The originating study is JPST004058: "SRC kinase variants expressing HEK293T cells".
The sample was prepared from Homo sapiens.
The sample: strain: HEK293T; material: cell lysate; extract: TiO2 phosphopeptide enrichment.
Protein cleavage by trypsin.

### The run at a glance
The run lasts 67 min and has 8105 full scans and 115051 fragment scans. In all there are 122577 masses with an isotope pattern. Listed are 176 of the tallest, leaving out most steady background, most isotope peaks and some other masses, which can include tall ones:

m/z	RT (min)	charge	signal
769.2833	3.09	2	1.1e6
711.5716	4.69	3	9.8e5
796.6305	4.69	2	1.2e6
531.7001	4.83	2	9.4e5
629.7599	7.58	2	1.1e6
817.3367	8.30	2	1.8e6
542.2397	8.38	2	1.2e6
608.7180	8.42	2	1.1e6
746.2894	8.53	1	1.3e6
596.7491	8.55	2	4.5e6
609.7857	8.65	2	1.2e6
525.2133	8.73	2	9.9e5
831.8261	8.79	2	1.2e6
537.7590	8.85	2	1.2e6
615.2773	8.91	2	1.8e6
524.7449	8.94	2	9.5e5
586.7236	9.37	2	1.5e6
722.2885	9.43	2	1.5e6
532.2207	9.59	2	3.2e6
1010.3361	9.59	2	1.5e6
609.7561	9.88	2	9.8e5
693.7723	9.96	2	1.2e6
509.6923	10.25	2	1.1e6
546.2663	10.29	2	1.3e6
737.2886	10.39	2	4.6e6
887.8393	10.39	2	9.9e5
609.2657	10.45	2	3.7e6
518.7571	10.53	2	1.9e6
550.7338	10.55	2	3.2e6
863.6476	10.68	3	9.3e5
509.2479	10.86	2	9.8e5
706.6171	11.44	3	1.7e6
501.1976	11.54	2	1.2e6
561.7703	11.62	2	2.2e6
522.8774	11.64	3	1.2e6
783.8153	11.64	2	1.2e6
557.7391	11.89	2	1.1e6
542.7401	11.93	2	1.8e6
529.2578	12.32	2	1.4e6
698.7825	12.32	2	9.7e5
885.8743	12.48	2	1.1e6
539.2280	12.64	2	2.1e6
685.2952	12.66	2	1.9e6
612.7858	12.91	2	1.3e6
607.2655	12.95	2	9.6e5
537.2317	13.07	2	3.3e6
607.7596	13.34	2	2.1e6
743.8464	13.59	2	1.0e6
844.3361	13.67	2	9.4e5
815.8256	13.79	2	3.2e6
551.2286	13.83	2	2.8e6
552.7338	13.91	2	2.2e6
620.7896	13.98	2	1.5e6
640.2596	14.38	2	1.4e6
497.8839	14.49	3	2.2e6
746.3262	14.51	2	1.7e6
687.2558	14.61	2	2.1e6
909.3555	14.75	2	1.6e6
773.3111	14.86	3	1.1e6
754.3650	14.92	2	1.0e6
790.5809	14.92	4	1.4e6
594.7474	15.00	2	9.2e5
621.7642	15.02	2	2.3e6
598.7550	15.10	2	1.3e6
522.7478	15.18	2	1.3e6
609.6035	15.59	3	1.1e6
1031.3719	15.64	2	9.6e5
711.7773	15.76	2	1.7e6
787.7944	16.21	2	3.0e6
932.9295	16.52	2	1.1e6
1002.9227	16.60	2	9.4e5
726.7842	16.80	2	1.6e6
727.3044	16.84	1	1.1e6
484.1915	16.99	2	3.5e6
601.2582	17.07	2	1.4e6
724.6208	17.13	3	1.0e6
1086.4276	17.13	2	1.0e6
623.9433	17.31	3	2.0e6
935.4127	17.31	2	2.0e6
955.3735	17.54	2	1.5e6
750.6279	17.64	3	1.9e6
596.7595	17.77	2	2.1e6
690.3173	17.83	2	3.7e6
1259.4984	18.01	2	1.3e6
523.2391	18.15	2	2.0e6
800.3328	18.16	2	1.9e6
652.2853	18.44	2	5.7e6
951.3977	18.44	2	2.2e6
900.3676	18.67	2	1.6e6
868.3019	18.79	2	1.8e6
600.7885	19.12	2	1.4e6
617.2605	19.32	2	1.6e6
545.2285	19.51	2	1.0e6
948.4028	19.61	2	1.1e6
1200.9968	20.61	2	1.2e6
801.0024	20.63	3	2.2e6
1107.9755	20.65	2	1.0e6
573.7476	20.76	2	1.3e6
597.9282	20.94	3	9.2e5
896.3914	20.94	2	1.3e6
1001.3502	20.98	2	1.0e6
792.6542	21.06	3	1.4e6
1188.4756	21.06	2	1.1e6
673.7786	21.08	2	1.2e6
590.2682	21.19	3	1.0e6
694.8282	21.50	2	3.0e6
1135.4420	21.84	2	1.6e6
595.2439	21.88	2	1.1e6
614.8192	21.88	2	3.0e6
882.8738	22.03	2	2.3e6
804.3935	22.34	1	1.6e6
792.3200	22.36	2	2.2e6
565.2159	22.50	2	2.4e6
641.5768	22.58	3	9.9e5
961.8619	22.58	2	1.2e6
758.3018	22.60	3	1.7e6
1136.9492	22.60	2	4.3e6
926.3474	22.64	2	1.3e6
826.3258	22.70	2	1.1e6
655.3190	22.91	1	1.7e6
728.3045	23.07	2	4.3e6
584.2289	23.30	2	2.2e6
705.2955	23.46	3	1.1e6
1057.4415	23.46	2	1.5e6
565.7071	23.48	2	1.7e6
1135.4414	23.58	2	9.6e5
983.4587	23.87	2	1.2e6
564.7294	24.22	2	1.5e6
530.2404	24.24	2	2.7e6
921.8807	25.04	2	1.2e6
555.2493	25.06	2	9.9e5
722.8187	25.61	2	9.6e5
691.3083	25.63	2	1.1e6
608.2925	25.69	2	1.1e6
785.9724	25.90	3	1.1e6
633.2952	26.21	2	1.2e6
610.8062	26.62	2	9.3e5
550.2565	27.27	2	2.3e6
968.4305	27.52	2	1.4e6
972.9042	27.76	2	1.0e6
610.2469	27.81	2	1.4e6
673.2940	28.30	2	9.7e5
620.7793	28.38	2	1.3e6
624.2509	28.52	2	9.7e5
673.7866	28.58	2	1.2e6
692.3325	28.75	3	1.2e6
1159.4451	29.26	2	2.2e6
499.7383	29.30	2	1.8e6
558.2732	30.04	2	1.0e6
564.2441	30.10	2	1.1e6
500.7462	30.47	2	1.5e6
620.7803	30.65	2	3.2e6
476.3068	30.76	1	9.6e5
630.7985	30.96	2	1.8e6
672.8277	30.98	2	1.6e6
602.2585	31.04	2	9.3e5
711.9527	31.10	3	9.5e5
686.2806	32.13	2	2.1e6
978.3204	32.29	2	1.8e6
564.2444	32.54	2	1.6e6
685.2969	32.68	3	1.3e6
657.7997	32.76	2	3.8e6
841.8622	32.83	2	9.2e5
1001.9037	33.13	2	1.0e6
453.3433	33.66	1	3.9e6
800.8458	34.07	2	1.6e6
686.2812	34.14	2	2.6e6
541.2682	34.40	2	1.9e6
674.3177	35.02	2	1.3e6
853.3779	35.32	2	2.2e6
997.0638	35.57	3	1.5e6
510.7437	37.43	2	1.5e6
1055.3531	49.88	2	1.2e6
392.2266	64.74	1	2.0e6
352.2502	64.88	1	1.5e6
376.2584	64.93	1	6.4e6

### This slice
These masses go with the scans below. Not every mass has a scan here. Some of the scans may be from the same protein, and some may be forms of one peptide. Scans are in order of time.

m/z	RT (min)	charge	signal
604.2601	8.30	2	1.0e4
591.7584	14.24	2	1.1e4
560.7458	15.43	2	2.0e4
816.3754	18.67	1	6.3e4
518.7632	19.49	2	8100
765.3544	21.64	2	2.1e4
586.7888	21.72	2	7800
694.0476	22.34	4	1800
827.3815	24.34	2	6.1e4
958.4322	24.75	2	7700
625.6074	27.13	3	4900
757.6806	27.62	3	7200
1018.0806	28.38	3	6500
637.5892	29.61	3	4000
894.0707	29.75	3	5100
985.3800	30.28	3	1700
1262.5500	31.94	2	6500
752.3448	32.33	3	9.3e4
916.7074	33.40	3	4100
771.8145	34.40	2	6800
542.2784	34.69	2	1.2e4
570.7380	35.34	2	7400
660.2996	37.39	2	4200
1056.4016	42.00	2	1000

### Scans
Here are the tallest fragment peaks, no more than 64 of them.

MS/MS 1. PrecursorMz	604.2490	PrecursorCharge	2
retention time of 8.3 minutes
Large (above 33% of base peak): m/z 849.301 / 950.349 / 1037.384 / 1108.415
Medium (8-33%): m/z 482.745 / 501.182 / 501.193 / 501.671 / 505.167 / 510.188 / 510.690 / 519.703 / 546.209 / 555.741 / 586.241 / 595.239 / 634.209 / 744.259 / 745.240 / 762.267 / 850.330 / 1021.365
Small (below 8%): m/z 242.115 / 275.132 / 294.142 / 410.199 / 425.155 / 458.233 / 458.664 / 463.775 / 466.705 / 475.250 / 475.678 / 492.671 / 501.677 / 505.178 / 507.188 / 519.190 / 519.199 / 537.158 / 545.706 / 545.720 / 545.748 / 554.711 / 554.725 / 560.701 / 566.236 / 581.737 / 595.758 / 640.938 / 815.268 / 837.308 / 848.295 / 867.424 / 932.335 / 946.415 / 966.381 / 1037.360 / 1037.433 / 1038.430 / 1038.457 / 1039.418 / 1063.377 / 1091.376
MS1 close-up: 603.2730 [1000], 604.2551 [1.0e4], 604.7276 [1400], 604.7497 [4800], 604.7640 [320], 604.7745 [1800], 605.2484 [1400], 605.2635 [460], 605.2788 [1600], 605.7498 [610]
Interpreted peaks:
505.167  y(3)
634.209  y(4)
762.267  y(5)
849.301  y(6)
425.155  y(6)(2+)
950.349  y(7)
475.678  y(7)(2+)
1037.384  y(8)
519.199  y(8)(2+)
1108.415  y(9)
554.711  y(9)(2+)
744.259  y(5)-H2O
745.240  y(5)-NH3
932.335  y(7)-H2O
510.188  y(8)-H2O(2+)
1091.376  y(9)-NH3
545.706  y(9)-H2O(2+)
595.239  precursor-H2O(2+)
510.690  y(8)-H2O(2+) iso1
Sequence: VASTSQEY(+79.97)DK [confident]

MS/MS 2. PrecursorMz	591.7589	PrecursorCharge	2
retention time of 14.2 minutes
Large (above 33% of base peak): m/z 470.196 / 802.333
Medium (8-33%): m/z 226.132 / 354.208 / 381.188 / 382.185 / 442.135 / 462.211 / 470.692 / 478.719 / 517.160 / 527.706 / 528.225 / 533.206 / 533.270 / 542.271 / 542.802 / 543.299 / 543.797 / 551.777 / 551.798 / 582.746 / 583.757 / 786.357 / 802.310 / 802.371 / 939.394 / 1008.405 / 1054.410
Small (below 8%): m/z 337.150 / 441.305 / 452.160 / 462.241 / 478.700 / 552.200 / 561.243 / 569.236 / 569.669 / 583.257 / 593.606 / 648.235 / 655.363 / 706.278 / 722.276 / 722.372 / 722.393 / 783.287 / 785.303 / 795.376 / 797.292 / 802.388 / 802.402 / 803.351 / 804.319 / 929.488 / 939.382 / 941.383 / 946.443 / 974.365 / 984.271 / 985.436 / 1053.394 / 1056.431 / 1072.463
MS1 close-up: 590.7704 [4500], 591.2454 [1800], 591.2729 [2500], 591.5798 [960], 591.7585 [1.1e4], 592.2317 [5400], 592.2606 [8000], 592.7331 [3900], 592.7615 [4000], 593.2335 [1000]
Interpreted peaks:
462.241  y(3)
802.333  y(5)
939.382  y(6)
470.196  y(6)(2+)
1054.410  y(7)
527.706  y(7)(2+)
381.188  b(3)
1008.405  b(7)
785.303  y(5)-NH3
804.319  b(6)-H2O
582.746  precursor-H2O(2+)
442.135  int PY(+79.97)T
Sequence: KDHPY(+79.97)TWR [confident]

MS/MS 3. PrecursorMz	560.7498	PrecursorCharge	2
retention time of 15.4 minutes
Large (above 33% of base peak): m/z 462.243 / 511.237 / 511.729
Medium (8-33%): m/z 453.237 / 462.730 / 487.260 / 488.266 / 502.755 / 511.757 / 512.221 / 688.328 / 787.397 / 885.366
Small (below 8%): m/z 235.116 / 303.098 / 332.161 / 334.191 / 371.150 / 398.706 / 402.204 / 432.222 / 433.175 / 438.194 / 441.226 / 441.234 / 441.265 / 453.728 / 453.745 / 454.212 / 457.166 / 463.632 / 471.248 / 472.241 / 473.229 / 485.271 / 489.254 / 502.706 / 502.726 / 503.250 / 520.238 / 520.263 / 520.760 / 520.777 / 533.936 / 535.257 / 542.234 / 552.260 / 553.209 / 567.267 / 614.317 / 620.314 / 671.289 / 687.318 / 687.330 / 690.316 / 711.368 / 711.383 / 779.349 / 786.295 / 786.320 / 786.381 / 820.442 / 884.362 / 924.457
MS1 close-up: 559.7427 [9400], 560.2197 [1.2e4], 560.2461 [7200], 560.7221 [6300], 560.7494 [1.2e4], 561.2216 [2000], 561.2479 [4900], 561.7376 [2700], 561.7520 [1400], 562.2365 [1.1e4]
Interpreted peaks:
485.271  y(5)
614.317  y(6)
711.368  y(7)
779.349  b(8)-H3PO4
511.757  precursor-H3PO4(2+)
Sequence: EVT(+79.97)PESGPPK [fairly confident]

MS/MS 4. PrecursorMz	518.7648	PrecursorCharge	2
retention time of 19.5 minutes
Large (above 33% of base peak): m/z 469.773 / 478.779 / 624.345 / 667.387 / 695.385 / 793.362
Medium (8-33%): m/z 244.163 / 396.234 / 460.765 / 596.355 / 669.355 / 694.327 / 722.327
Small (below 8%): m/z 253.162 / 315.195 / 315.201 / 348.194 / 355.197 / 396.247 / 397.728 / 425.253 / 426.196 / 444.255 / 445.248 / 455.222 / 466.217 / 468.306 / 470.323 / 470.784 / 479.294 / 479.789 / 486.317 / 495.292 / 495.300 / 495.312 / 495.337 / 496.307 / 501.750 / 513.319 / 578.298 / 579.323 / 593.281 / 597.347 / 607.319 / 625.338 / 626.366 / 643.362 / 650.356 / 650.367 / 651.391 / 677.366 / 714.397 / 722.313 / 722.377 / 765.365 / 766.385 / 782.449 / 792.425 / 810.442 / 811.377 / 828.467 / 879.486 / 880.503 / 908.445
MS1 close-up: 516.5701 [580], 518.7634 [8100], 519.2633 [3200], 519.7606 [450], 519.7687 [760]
Interpreted peaks:
244.163  y(2)
315.201  y(3)
593.281  b(5)
722.327  b(6)
793.362  b(7)
669.355  y(7)-H3PO4
782.449  y(8)-H3PO4
253.162  b(2)-NH3
396.234  b(4)-H3PO4
495.300  b(5)-H3PO4
624.345  b(6)-H3PO4
695.385  b(7)-H3PO4
348.194  b(7)-H3PO4(2+)
792.425  b(8)-H3PO4
694.327  a(6)
765.365  a(7)
469.773  precursor-H3PO4(2+)
Sequence: RLGS(+79.97)VEAPK [confident]

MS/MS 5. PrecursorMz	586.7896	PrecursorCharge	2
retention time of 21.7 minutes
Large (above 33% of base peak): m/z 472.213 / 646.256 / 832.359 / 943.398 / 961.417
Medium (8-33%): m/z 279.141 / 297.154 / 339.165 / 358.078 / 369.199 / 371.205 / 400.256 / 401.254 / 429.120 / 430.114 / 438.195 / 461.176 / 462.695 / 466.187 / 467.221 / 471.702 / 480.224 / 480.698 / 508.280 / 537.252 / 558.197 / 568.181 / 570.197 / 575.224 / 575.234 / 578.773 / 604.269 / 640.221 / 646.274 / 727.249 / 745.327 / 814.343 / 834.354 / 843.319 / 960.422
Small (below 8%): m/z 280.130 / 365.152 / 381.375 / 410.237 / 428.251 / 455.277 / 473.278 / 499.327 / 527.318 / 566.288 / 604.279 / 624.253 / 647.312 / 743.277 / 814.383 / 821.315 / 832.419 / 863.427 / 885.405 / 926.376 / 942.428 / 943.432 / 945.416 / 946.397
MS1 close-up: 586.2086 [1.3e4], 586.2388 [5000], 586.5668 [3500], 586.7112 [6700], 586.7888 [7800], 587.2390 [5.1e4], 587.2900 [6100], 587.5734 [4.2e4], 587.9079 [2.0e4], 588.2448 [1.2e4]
Interpreted peaks:
461.176  y(3)
575.224  y(4)
646.256  y(5)
745.327  y(6)
832.359  y(7)
960.422  y(8)
537.252  y(9)(2+)
428.251  b(4)
527.318  b(5)
558.197  y(4)-NH3
814.343  y(7)-H2O
943.398  y(8)-NH3
471.702  y(8)-H2O(2+)
410.237  b(4)-H2O
400.256  a(4)
358.078  int NY(+79.97)
429.120  int ANY(+79.97)
Sequence: VIQSVANY(+79.97)AK [confident]

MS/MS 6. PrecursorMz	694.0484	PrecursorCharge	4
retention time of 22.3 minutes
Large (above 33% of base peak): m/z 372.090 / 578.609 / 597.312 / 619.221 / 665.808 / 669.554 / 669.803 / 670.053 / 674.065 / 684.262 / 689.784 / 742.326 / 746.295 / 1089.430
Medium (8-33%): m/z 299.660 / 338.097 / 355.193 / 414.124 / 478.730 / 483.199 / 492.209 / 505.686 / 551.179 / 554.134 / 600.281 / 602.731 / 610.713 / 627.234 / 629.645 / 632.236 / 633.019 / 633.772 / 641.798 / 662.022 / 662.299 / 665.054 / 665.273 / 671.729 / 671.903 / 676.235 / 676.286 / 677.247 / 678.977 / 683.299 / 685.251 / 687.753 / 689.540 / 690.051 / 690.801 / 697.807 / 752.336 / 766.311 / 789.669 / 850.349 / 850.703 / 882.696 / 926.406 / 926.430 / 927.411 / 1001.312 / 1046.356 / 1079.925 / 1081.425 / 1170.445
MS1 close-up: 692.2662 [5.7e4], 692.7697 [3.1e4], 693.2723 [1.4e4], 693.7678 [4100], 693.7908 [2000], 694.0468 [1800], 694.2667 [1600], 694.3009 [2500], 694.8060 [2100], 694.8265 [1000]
Interpreted peaks:
597.312  y(5)
641.798  y(12)(2+)
578.609  y(16)(3+)
678.977  y(18)(3+)
662.022  y(23)(4+)
355.193  b(3)
746.295  b(12)(2+)
1079.925  b(19)-H2O(2+)
669.554  precursor-H3PO4(4+)
689.540  precursor-H2O(4+)
689.784  precursor-NH3(4+)
669.803  precursor-H3PO4(4+) iso1
670.053  precursor-H3PO4(4+) iso2
Sequence: KPEC(+57.02)GS(+79.97)WDVSHQPETADTAHGVER [tentative]; or KPEC(+57.02)GSWDVS(+79.97)HQPETADTAHGVER [doubtful]

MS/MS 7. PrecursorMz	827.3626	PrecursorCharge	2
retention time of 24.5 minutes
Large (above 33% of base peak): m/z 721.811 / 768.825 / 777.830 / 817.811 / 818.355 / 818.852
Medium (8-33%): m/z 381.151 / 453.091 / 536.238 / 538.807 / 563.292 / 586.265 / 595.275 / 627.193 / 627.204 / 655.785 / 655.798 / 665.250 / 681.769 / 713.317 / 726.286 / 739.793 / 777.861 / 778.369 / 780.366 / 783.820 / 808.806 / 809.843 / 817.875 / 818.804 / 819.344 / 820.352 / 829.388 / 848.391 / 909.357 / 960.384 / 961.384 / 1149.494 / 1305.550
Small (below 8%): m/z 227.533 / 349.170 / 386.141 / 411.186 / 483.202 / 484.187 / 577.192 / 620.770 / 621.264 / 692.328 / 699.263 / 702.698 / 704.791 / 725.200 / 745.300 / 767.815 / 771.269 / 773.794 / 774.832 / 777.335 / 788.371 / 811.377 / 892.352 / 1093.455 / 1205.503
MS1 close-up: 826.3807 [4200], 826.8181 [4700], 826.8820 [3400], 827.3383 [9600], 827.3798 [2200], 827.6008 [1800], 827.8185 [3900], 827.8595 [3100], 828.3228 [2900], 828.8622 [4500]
Interpreted peaks:
621.264  y(5)
848.391  y(7)
1305.550  y(10)
721.811  y(11)(2+)
563.292  b(5)
745.300  b(12)-H2O(2+)
778.369  precursor-H3PO4(2+)
818.355  precursor-H2O(2+)
818.852  precursor-H2O(2+) iso1
Sequence: PNHTIY(+79.97)INNMNDK [tentative]

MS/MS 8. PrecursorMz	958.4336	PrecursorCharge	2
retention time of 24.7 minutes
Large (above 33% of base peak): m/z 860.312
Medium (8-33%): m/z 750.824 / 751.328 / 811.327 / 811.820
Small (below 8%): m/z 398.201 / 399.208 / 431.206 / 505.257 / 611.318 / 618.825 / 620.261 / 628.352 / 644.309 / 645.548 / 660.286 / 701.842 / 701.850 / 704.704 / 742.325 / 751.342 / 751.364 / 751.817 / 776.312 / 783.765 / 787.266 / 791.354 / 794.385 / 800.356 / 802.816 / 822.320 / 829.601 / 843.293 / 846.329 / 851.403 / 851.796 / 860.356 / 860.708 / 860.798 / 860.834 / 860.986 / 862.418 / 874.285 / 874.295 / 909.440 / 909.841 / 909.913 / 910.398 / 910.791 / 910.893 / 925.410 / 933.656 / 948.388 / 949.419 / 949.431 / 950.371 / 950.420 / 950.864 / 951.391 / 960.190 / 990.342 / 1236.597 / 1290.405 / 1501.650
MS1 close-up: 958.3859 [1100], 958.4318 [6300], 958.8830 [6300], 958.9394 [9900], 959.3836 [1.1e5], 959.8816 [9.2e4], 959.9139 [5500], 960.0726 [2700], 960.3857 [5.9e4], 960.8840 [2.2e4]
Interpreted peaks:
925.410  y(8)
1236.597  y(11)
750.824  y(13)(2+)
800.356  y(14)(2+)
701.842  y(13)-H3PO4(2+)
742.325  y(13)-NH3(2+)
751.364  y(14)-H3PO4(2+)
791.354  y(14)-H2O(2+)
398.201  b(4)-H2O
860.356  b(8)-H2O
909.440  precursor-H3PO4(2+)
949.431  precursor-H2O(2+)
751.328  y(13)(2+) iso1
Sequence: SQTVPS(+79.97)PTINNSGQYSR [fairly confident]

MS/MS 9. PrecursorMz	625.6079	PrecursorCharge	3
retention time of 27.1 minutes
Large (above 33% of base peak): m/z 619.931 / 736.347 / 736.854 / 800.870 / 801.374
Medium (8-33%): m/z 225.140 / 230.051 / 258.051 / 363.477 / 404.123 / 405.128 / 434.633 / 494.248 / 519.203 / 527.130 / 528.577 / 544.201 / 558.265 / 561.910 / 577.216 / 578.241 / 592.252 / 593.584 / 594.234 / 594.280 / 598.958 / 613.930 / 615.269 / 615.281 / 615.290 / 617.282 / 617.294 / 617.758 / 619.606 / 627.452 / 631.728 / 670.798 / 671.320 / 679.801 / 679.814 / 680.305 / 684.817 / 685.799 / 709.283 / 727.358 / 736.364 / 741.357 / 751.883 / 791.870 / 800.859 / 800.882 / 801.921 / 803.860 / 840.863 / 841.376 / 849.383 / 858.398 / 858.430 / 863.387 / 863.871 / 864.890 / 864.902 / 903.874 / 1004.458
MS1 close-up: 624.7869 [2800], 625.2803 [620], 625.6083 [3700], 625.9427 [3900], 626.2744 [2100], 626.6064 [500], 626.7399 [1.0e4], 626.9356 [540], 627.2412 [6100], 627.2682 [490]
Interpreted peaks:
558.265  y(8)(2+)
615.290  y(9)(2+)
679.814  y(10)(2+)
736.347  y(11)(2+)
800.870  y(12)(2+)
404.123  b(3)
670.798  y(10)-H2O(2+)
791.870  y(12)-H2O(2+)
849.383  y(13)-NH3(2+)
258.051  b(2)-NH3
619.606  precursor-H2O(3+)
619.931  precursor-NH3(3+)
736.854  y(11)(2+) iso1
Sequence: C(+57.02)NELENERY(+79.97)EAIVR [fairly confident]

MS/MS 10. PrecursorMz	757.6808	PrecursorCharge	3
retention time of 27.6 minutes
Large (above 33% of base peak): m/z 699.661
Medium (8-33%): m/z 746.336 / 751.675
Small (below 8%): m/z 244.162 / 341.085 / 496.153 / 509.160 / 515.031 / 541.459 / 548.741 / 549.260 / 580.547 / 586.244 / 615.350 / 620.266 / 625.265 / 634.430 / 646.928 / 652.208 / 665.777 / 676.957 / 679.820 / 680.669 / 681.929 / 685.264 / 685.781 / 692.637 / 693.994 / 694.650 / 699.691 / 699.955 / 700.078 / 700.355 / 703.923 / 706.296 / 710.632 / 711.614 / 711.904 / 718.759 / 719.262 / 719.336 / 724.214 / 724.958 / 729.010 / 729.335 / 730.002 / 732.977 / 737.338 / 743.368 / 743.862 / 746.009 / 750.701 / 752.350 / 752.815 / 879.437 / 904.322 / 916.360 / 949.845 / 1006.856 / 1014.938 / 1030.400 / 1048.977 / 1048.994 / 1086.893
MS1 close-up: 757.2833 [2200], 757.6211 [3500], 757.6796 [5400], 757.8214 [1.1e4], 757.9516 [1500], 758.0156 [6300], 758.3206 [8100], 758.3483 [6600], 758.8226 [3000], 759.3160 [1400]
Interpreted peaks:
244.162  y(2)
743.368  y(14)(2+)
1048.977  y(19)(2+)
699.661  y(19)(3+)
751.675  precursor-H2O(3+)
Sequence: SSPY(+79.97)GTLKPEEM(+15.99)SGPGLAEPK [tentative]; or SSPYGTLKPEEM(+15.99)S(+79.97)GPGLAEPK [doubtful]

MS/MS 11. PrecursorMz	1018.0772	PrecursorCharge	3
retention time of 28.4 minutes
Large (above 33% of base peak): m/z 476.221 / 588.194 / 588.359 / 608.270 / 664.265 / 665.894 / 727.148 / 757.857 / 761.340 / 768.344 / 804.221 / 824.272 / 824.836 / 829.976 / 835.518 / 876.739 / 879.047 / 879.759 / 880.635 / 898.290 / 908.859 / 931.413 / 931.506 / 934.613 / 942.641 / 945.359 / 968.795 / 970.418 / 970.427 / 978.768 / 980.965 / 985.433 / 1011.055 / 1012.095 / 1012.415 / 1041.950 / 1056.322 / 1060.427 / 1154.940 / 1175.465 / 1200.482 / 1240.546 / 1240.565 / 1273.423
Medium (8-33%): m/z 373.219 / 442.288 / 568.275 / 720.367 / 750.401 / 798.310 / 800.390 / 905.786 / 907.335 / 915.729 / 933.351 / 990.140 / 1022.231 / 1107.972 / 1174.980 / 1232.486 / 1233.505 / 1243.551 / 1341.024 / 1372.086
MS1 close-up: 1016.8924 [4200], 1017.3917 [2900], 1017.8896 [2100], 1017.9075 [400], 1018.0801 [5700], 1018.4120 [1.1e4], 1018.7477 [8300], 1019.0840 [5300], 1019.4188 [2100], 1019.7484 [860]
Interpreted peaks:
373.219  y(3)
970.427  y(7)
1060.427  y(17)(2+)
1174.980  y(20)(2+)
1232.486  y(21)(2+)
933.351  b(10)
1154.940  b(22)(2+)
985.433  precursor-H3PO4(3+)
1012.415  precursor-NH3(3+)
Sequence: GTDMLADGGDGGEFDREDEDPEY(+79.97)KPTR [tentative]

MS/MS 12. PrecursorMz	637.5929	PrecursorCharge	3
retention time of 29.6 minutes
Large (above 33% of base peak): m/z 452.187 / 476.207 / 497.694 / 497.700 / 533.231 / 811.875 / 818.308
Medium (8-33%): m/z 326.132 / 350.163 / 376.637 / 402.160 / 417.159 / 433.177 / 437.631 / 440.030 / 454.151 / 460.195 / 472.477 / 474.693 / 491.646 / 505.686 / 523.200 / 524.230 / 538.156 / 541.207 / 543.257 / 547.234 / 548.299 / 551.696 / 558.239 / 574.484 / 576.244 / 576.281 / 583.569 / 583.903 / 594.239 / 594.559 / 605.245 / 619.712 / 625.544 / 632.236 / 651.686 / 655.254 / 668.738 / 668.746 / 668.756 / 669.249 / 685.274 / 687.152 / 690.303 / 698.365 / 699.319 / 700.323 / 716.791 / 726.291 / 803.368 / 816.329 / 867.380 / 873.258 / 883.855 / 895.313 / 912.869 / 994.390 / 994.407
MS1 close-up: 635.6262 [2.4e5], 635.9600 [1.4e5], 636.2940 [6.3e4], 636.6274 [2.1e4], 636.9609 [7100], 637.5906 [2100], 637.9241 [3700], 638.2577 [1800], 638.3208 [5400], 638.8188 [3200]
Interpreted peaks:
476.207  y(4)
818.308  y(6)
883.855  y(13)(2+)
558.239  b(5)
433.177  b(7)(2+)
994.390  b(8)
497.700  b(8)(2+)
547.234  b(9)(2+)
668.746  b(10)(2+)
402.160  y(3)-NH3
716.791  y(11)-H2O(2+)
669.249  b(10)(2+) iso1
Sequence: SGC(+57.02)RPFC(+57.02)EVY(+79.97)VGDER [confident]

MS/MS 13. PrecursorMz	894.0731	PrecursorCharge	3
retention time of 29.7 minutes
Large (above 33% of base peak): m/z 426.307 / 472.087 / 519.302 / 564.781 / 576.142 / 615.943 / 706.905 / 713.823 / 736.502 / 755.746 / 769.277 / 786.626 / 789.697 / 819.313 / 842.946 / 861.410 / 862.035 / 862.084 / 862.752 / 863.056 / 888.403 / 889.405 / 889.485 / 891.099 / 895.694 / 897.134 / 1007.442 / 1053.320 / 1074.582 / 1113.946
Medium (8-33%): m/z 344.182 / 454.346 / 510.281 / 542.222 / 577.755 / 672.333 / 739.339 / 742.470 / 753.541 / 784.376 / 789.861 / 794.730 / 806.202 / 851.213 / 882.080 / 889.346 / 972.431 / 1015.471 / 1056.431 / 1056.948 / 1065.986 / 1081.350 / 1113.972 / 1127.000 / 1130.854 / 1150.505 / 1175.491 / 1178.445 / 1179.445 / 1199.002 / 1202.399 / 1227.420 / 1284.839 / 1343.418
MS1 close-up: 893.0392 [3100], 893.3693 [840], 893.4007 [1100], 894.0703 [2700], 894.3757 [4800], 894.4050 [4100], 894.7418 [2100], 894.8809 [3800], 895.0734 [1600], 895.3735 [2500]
Interpreted peaks:
344.182  y(6)(2+)
542.222  y(9)(2+)
577.755  y(10)(2+)
1056.431  y(19)(2+)
1113.946  y(20)(2+)
1199.002  y(22)(2+)
1007.442  y(19)-H3PO4(2+)
861.410  precursor-H3PO4(3+)
888.403  precursor-NH3(3+)
Sequence: LGLGLDDESNNQQAAATQS(+79.97)PGDSRR [leaning]; or LGLGLDDESNNQQAAATQSPGDS(+79.97)RR [doubtful]; or LGLGLDDESNNQQAAAT(+79.97)QSPGDSRR [doubtful]

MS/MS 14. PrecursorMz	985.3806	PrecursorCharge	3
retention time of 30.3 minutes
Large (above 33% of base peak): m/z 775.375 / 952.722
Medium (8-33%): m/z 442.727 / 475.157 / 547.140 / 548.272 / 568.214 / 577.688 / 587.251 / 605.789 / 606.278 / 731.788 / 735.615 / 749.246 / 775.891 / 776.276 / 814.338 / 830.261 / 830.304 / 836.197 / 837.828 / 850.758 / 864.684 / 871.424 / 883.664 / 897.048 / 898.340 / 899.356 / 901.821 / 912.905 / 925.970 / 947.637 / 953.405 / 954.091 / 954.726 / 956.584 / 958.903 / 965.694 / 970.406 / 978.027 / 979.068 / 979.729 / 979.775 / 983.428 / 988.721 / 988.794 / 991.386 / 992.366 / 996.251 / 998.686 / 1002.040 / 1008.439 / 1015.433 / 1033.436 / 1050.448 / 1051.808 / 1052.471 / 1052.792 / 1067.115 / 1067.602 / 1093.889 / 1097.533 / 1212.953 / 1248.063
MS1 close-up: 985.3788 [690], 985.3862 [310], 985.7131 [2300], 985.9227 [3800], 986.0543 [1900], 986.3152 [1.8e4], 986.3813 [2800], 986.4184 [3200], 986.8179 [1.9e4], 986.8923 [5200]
Interpreted peaks:
548.272  y(9)(2+)
605.789  y(10)(2+)
775.375  y(13)(2+)
952.722  precursor-H3PO4(3+)
Sequence: T(+79.97)Y(+79.97)SDTDSC(+57.02)SDIPLEDPDRPVHC(+57.02)SK [doubtful]; or TY(+79.97)SDTDS(+79.97)C(+57.02)SDIPLEDPDRPVHC(+57.02)SK [doubtful]; or TY(+79.97)S(+79.97)DTDSC(+57.02)SDIPLEDPDRPVHC(+57.02)SK [doubtful]; or TY(+79.97)SDTDSC(+57.02)S(+79.97)DIPLEDPDRPVHC(+57.02)SK [doubtful]

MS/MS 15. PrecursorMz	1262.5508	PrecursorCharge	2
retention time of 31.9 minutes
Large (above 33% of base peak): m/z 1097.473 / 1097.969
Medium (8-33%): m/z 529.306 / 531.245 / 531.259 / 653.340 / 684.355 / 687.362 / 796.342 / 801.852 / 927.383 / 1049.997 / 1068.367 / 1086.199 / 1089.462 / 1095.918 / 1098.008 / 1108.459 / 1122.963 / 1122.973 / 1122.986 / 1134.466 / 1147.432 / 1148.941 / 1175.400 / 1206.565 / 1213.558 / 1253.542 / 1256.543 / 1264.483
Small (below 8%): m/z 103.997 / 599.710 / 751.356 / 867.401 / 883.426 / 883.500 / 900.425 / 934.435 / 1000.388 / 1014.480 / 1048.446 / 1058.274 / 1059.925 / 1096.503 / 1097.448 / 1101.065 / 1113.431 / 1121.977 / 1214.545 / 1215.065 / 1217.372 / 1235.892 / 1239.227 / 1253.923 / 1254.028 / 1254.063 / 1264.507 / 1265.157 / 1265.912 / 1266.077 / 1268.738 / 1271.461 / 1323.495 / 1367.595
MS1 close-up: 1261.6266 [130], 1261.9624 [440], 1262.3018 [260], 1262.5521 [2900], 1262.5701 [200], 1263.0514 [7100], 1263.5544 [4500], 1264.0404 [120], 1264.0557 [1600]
Interpreted peaks:
531.259  y(5)
684.355  b(7)
900.425  b(9)
1014.480  b(10)
1367.595  b(13)-NH3
1213.558  precursor-H3PO4(2+)
1253.542  precursor-H2O(2+)
1254.028  precursor-NH3(2+)
Sequence: LGLGLDDESNNQQAAATQS(+79.97)PGDSR [tentative]; or LGLGLDDESNNQQAAAT(+79.97)QSPGDSR [doubtful]

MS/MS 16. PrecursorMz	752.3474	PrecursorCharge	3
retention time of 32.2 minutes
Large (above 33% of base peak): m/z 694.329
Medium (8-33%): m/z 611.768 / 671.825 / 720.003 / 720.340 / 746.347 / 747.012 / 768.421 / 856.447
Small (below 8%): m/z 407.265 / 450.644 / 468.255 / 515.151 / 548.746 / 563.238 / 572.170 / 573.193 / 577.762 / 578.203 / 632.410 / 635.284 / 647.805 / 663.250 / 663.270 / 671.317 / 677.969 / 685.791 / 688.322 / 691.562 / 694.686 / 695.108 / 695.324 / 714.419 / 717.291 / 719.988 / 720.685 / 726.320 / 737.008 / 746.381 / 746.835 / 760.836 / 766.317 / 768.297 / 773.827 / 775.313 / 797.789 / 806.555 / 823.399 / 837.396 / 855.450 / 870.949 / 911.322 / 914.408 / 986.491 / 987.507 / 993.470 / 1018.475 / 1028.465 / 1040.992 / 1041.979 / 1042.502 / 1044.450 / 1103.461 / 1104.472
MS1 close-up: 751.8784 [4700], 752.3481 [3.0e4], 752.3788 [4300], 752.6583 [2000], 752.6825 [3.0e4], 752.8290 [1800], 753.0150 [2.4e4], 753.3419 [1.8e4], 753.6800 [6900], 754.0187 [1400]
Interpreted peaks:
768.421  y(8)
855.450  y(9)
986.491  y(10)
671.317  y(13)(2+)
870.949  y(17)(2+)
1040.992  y(19)(2+)
515.151  b(4)
572.170  b(5)
914.408  b(8)
635.284  b(11)(2+)
768.297  b(7)-H2O
746.347  precursor-H2O(3+)
Sequence: SSPY(+79.97)GTLKPEEMSGPGLAEPK [tentative]; or SS(+79.97)PYGTLKPEEMSGPGLAEPK [doubtful]; or S(+79.97)SPYGTLKPEEMSGPGLAEPK [doubtful]

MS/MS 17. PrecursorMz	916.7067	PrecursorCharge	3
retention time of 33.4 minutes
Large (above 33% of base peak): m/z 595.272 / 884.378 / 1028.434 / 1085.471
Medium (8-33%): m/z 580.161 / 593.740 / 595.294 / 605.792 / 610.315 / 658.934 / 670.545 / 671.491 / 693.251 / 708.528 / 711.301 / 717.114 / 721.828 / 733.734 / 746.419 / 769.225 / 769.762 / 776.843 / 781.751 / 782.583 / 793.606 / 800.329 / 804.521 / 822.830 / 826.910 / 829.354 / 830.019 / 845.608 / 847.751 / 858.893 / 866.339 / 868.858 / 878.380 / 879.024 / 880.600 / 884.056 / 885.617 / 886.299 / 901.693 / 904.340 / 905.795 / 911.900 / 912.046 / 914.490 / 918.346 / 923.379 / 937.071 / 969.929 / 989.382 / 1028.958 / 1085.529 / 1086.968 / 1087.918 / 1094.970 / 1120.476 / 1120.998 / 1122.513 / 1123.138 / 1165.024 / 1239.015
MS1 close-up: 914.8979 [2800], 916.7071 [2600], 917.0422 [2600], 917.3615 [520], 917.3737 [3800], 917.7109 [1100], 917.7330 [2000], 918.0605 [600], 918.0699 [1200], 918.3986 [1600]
Interpreted peaks:
822.830  y(15)(2+)
866.339  y(16)(2+)
1028.434  y(20)(2+)
1120.476  y(22)(2+)
580.161  b(5)
693.251  b(6)
904.340  b(9)
595.272  b(6)-H3PO4
911.900  b(20)-H3PO4(2+)
884.056  precursor-H3PO4(3+)
Sequence: S(+79.97)PDEALPGGLSGC(+57.02)SSGSGHSPY(+79.97)ALER [tentative]; or S(+79.97)PDEALPGGLSGC(+57.02)SSGSGHS(+79.97)PYALER [tentative]

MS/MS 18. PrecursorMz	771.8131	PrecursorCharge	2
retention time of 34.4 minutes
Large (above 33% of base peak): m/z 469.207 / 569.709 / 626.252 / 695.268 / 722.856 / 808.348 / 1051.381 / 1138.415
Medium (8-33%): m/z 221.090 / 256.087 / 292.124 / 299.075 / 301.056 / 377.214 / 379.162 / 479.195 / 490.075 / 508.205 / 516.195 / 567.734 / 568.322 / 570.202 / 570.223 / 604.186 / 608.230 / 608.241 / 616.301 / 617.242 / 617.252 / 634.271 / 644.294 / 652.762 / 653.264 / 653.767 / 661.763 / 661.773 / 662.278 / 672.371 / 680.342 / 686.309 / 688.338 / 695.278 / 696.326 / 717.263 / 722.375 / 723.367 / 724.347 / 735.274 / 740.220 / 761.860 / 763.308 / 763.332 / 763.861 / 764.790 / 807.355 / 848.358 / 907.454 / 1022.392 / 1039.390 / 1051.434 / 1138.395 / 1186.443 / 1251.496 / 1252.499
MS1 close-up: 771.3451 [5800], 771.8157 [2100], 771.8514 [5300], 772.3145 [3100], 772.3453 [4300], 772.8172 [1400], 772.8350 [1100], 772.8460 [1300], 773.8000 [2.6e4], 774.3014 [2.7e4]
Interpreted peaks:
479.195  y(4)
608.230  y(5)
695.268  y(6)
808.348  y(7)
1051.381  y(8)
1138.415  y(9)
569.709  y(9)(2+)
1251.496  y(10)
626.252  y(10)(2+)
661.773  y(11)(2+)
221.090  b(2)
292.124  b(3)
735.274  b(6)
848.358  b(7)
617.242  y(10)-H2O(2+)
652.762  y(11)-H2O(2+)
653.264  y(11)-NH3(2+)
717.263  b(6)-H2O
763.308  precursor-NH3(2+)
653.767  y(11)-NH3(2+) iso1
662.278  y(11)(2+) iso1
1252.499  y(10) iso1
Sequence: GYALSY(+79.97)LSEDGC(+57.02)K [confident]

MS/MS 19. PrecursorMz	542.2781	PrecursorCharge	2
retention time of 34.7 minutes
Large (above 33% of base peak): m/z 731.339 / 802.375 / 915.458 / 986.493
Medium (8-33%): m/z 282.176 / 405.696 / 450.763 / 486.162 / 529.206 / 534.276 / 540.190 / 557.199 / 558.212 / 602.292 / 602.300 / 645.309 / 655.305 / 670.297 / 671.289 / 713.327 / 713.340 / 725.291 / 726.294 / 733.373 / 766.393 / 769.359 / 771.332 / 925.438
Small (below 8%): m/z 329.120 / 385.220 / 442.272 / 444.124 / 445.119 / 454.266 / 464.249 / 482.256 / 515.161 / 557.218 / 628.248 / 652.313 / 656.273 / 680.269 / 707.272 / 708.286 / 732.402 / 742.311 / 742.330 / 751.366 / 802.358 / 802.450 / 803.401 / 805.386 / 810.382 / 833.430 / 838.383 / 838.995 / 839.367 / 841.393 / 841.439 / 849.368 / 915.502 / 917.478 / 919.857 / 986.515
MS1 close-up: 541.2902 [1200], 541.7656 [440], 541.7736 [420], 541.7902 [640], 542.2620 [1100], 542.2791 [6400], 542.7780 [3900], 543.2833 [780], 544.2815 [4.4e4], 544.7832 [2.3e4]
Interpreted peaks:
602.292  y(4)
731.339  y(5)
802.375  y(6)
915.458  y(7)
986.493  y(8)
282.176  b(3)
482.256  b(5)
725.291  b(6)
838.383  b(7)
713.327  y(5)-H2O
464.249  b(5)-H2O
707.272  b(6)-H2O
454.266  a(5)
810.382  a(7)
486.162  int EY(+79.97)I
557.199  int IAEY(+79.97)
Sequence: PAIAEY(+79.97)IVK [confident]

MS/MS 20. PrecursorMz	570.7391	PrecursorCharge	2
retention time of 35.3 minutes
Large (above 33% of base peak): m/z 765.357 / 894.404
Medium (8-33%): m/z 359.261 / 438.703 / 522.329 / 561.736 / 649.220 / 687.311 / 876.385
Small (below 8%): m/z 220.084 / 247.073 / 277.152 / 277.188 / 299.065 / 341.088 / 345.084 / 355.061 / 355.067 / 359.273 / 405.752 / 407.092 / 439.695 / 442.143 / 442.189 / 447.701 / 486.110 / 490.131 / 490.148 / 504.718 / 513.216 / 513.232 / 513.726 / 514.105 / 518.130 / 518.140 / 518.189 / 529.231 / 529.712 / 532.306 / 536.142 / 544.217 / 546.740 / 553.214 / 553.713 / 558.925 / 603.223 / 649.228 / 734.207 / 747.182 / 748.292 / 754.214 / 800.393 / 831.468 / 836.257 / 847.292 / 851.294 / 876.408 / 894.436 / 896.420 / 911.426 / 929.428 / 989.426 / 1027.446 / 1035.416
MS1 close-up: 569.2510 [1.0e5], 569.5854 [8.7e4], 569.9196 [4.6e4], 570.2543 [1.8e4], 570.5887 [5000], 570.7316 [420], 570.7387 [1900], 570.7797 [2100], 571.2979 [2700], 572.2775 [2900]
Interpreted peaks:
359.261  y(3)
522.329  y(4)
765.357  y(5)
894.404  y(6)
447.701  y(6)(2+)
513.232  y(7)(2+)
247.073  b(2)
876.385  y(6)-H2O
438.703  y(6)-H2O(2+)
504.718  y(7)-NH3(2+)
561.736  precursor-H2O(2+)
277.152  int YL
518.130  int EY(+79.97)Y-H2O
536.142  int EY(+79.97)Y
649.228  int EY(+79.97)YL
Sequence: DMEY(+79.97)YLVK [confident]

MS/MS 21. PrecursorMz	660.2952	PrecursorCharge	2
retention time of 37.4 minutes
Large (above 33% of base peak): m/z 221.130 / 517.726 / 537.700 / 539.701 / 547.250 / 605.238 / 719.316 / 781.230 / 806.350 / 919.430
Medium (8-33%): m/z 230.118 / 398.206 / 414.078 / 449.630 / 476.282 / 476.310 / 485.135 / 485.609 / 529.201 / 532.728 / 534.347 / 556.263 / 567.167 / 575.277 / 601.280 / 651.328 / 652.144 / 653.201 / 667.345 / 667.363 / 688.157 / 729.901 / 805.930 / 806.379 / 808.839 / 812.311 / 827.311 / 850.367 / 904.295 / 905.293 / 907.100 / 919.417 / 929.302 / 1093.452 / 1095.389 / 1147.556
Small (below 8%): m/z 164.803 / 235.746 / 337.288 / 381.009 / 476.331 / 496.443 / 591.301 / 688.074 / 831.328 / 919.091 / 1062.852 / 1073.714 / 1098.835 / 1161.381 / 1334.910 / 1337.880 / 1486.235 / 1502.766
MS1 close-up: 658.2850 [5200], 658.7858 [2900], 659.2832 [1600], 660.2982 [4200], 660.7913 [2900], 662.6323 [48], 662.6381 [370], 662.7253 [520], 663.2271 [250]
Interpreted peaks:
476.282  y(4)
719.316  y(5)
806.350  y(6)
919.430  y(7)
517.726  y(8)(2+)
1147.556  y(9)
601.280  b(6)
Sequence: GDLDISY(+79.97)ITSR [confident]

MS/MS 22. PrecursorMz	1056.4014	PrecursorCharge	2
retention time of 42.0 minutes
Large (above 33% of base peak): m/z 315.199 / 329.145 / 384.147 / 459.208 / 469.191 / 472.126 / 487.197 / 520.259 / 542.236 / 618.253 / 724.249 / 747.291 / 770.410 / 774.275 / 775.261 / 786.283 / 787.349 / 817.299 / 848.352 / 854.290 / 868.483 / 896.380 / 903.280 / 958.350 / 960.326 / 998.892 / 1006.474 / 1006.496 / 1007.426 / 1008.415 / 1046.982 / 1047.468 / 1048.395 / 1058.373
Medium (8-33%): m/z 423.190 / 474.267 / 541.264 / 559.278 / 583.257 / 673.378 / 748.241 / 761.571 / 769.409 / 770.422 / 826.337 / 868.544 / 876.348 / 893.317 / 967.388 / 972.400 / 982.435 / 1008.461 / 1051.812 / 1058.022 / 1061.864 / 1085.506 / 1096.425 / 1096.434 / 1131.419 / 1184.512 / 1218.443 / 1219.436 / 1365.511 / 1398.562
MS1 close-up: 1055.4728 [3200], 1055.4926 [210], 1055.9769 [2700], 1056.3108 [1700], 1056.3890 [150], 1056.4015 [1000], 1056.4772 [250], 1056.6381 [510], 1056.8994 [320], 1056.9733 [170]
Interpreted peaks:
903.280  y(7)
1131.419  y(9)
1218.443  y(10)
1365.511  y(11)
487.197  b(4)
618.253  b(5)
747.291  b(6)
1096.425  b(9)
469.191  b(4)-H2O
876.348  b(7)-H2O
459.208  a(4)
1007.426  precursor-H3PO4(2+)
1219.436  y(10) iso1
Sequence: EDELMEFSDLES(+79.97)DSEEK [tentative]; or EDELMEFSDLESDS(+79.97)EEK [doubtful]

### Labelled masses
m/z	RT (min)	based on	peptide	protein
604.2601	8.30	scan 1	VASTSQEY(+79.97)DK	GAK
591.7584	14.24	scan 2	KDHPY(+79.97)TWR	PPME1
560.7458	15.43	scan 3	EVT(+79.97)PESGPPK	NOP2
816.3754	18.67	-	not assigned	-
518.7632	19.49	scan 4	RLGS(+79.97)VEAPK	NOP2
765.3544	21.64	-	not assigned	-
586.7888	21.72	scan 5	VIQSVANY(+79.97)AK	GAK
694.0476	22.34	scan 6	KPEC(+57.02)GS(+79.97)WDVSHQPETADTAHGVER (only a guess)	PRRC2B, if the peptide is right
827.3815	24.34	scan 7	PNHTIY(+79.97)INNMNDK (uncertain)	SNRPB2, if the peptide is right
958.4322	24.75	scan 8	SQTVPS(+79.97)PTINNSGQYSR	CHD7
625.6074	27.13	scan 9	C(+57.02)NELENERY(+79.97)EAIVR	SCLT1
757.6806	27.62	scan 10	SSPY(+79.97)GTLKPEEM(+15.99)SGPGLAEPK (uncertain)	PRRC2B, if the peptide is right
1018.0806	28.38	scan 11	GTDMLADGGDGGEFDREDEDPEY(+79.97)KPTR (uncertain)	CHD7, if the peptide is right
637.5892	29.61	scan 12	SGC(+57.02)RPFC(+57.02)EVY(+79.97)VGDER	GAK
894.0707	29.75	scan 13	LGLGLDDESNNQQAAATQS(+79.97)PGDSRR (site uncertain)	EP300
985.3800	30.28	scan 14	T(+79.97)Y(+79.97)SDTDSC(+57.02)SDIPLEDPDRPVHC(+57.02)SK (only a guess)	PLEKHA3, if the peptide is right
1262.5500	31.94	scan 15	LGLGLDDESNNQQAAATQS(+79.97)PGDSR (uncertain)	EP300, if the peptide is right
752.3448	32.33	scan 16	SSPY(+79.97)GTLKPEEMSGPGLAEPK (site uncertain)	PRRC2B
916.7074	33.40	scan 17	S(+79.97)PDEALPGGLSGC(+57.02)SSGSGHSPY(+79.97)ALER (only a guess)	PRRC2B, if the peptide is right
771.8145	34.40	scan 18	GYALSY(+79.97)LSEDGC(+57.02)K	SH2D4A
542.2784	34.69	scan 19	PAIAEY(+79.97)IVK	SUV39H2
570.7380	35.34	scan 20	DMEY(+79.97)YLVK	SUV39H2
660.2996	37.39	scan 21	GDLDISY(+79.97)ITSR	GAK
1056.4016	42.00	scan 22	EDELMEFSDLES(+79.97)DSEEK (uncertain)	CHD7, if the peptide is right

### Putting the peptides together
- Scans 1, 5, 12 and 21: 4 peptides of Cyclin-G-associated kinase (GAK, O14976). These scans cover residues 396-416 and 593-617 of its 1311 residues.
- Scans 3 and 4: 2 peptides of 28S rRNA (cytosine(4447)-C(5))-methyltransferase (NOP2, P46087). These scans cover residues 55-63 and 193-202 of its 812 residues.
- Scans 19 and 20: 2 peptides of Histone-lysine N-methyltransferase SUV39H2 (SUV39H2, Q9H5I1). These scans cover residues 60-67 and 121-129 of its 410 residues.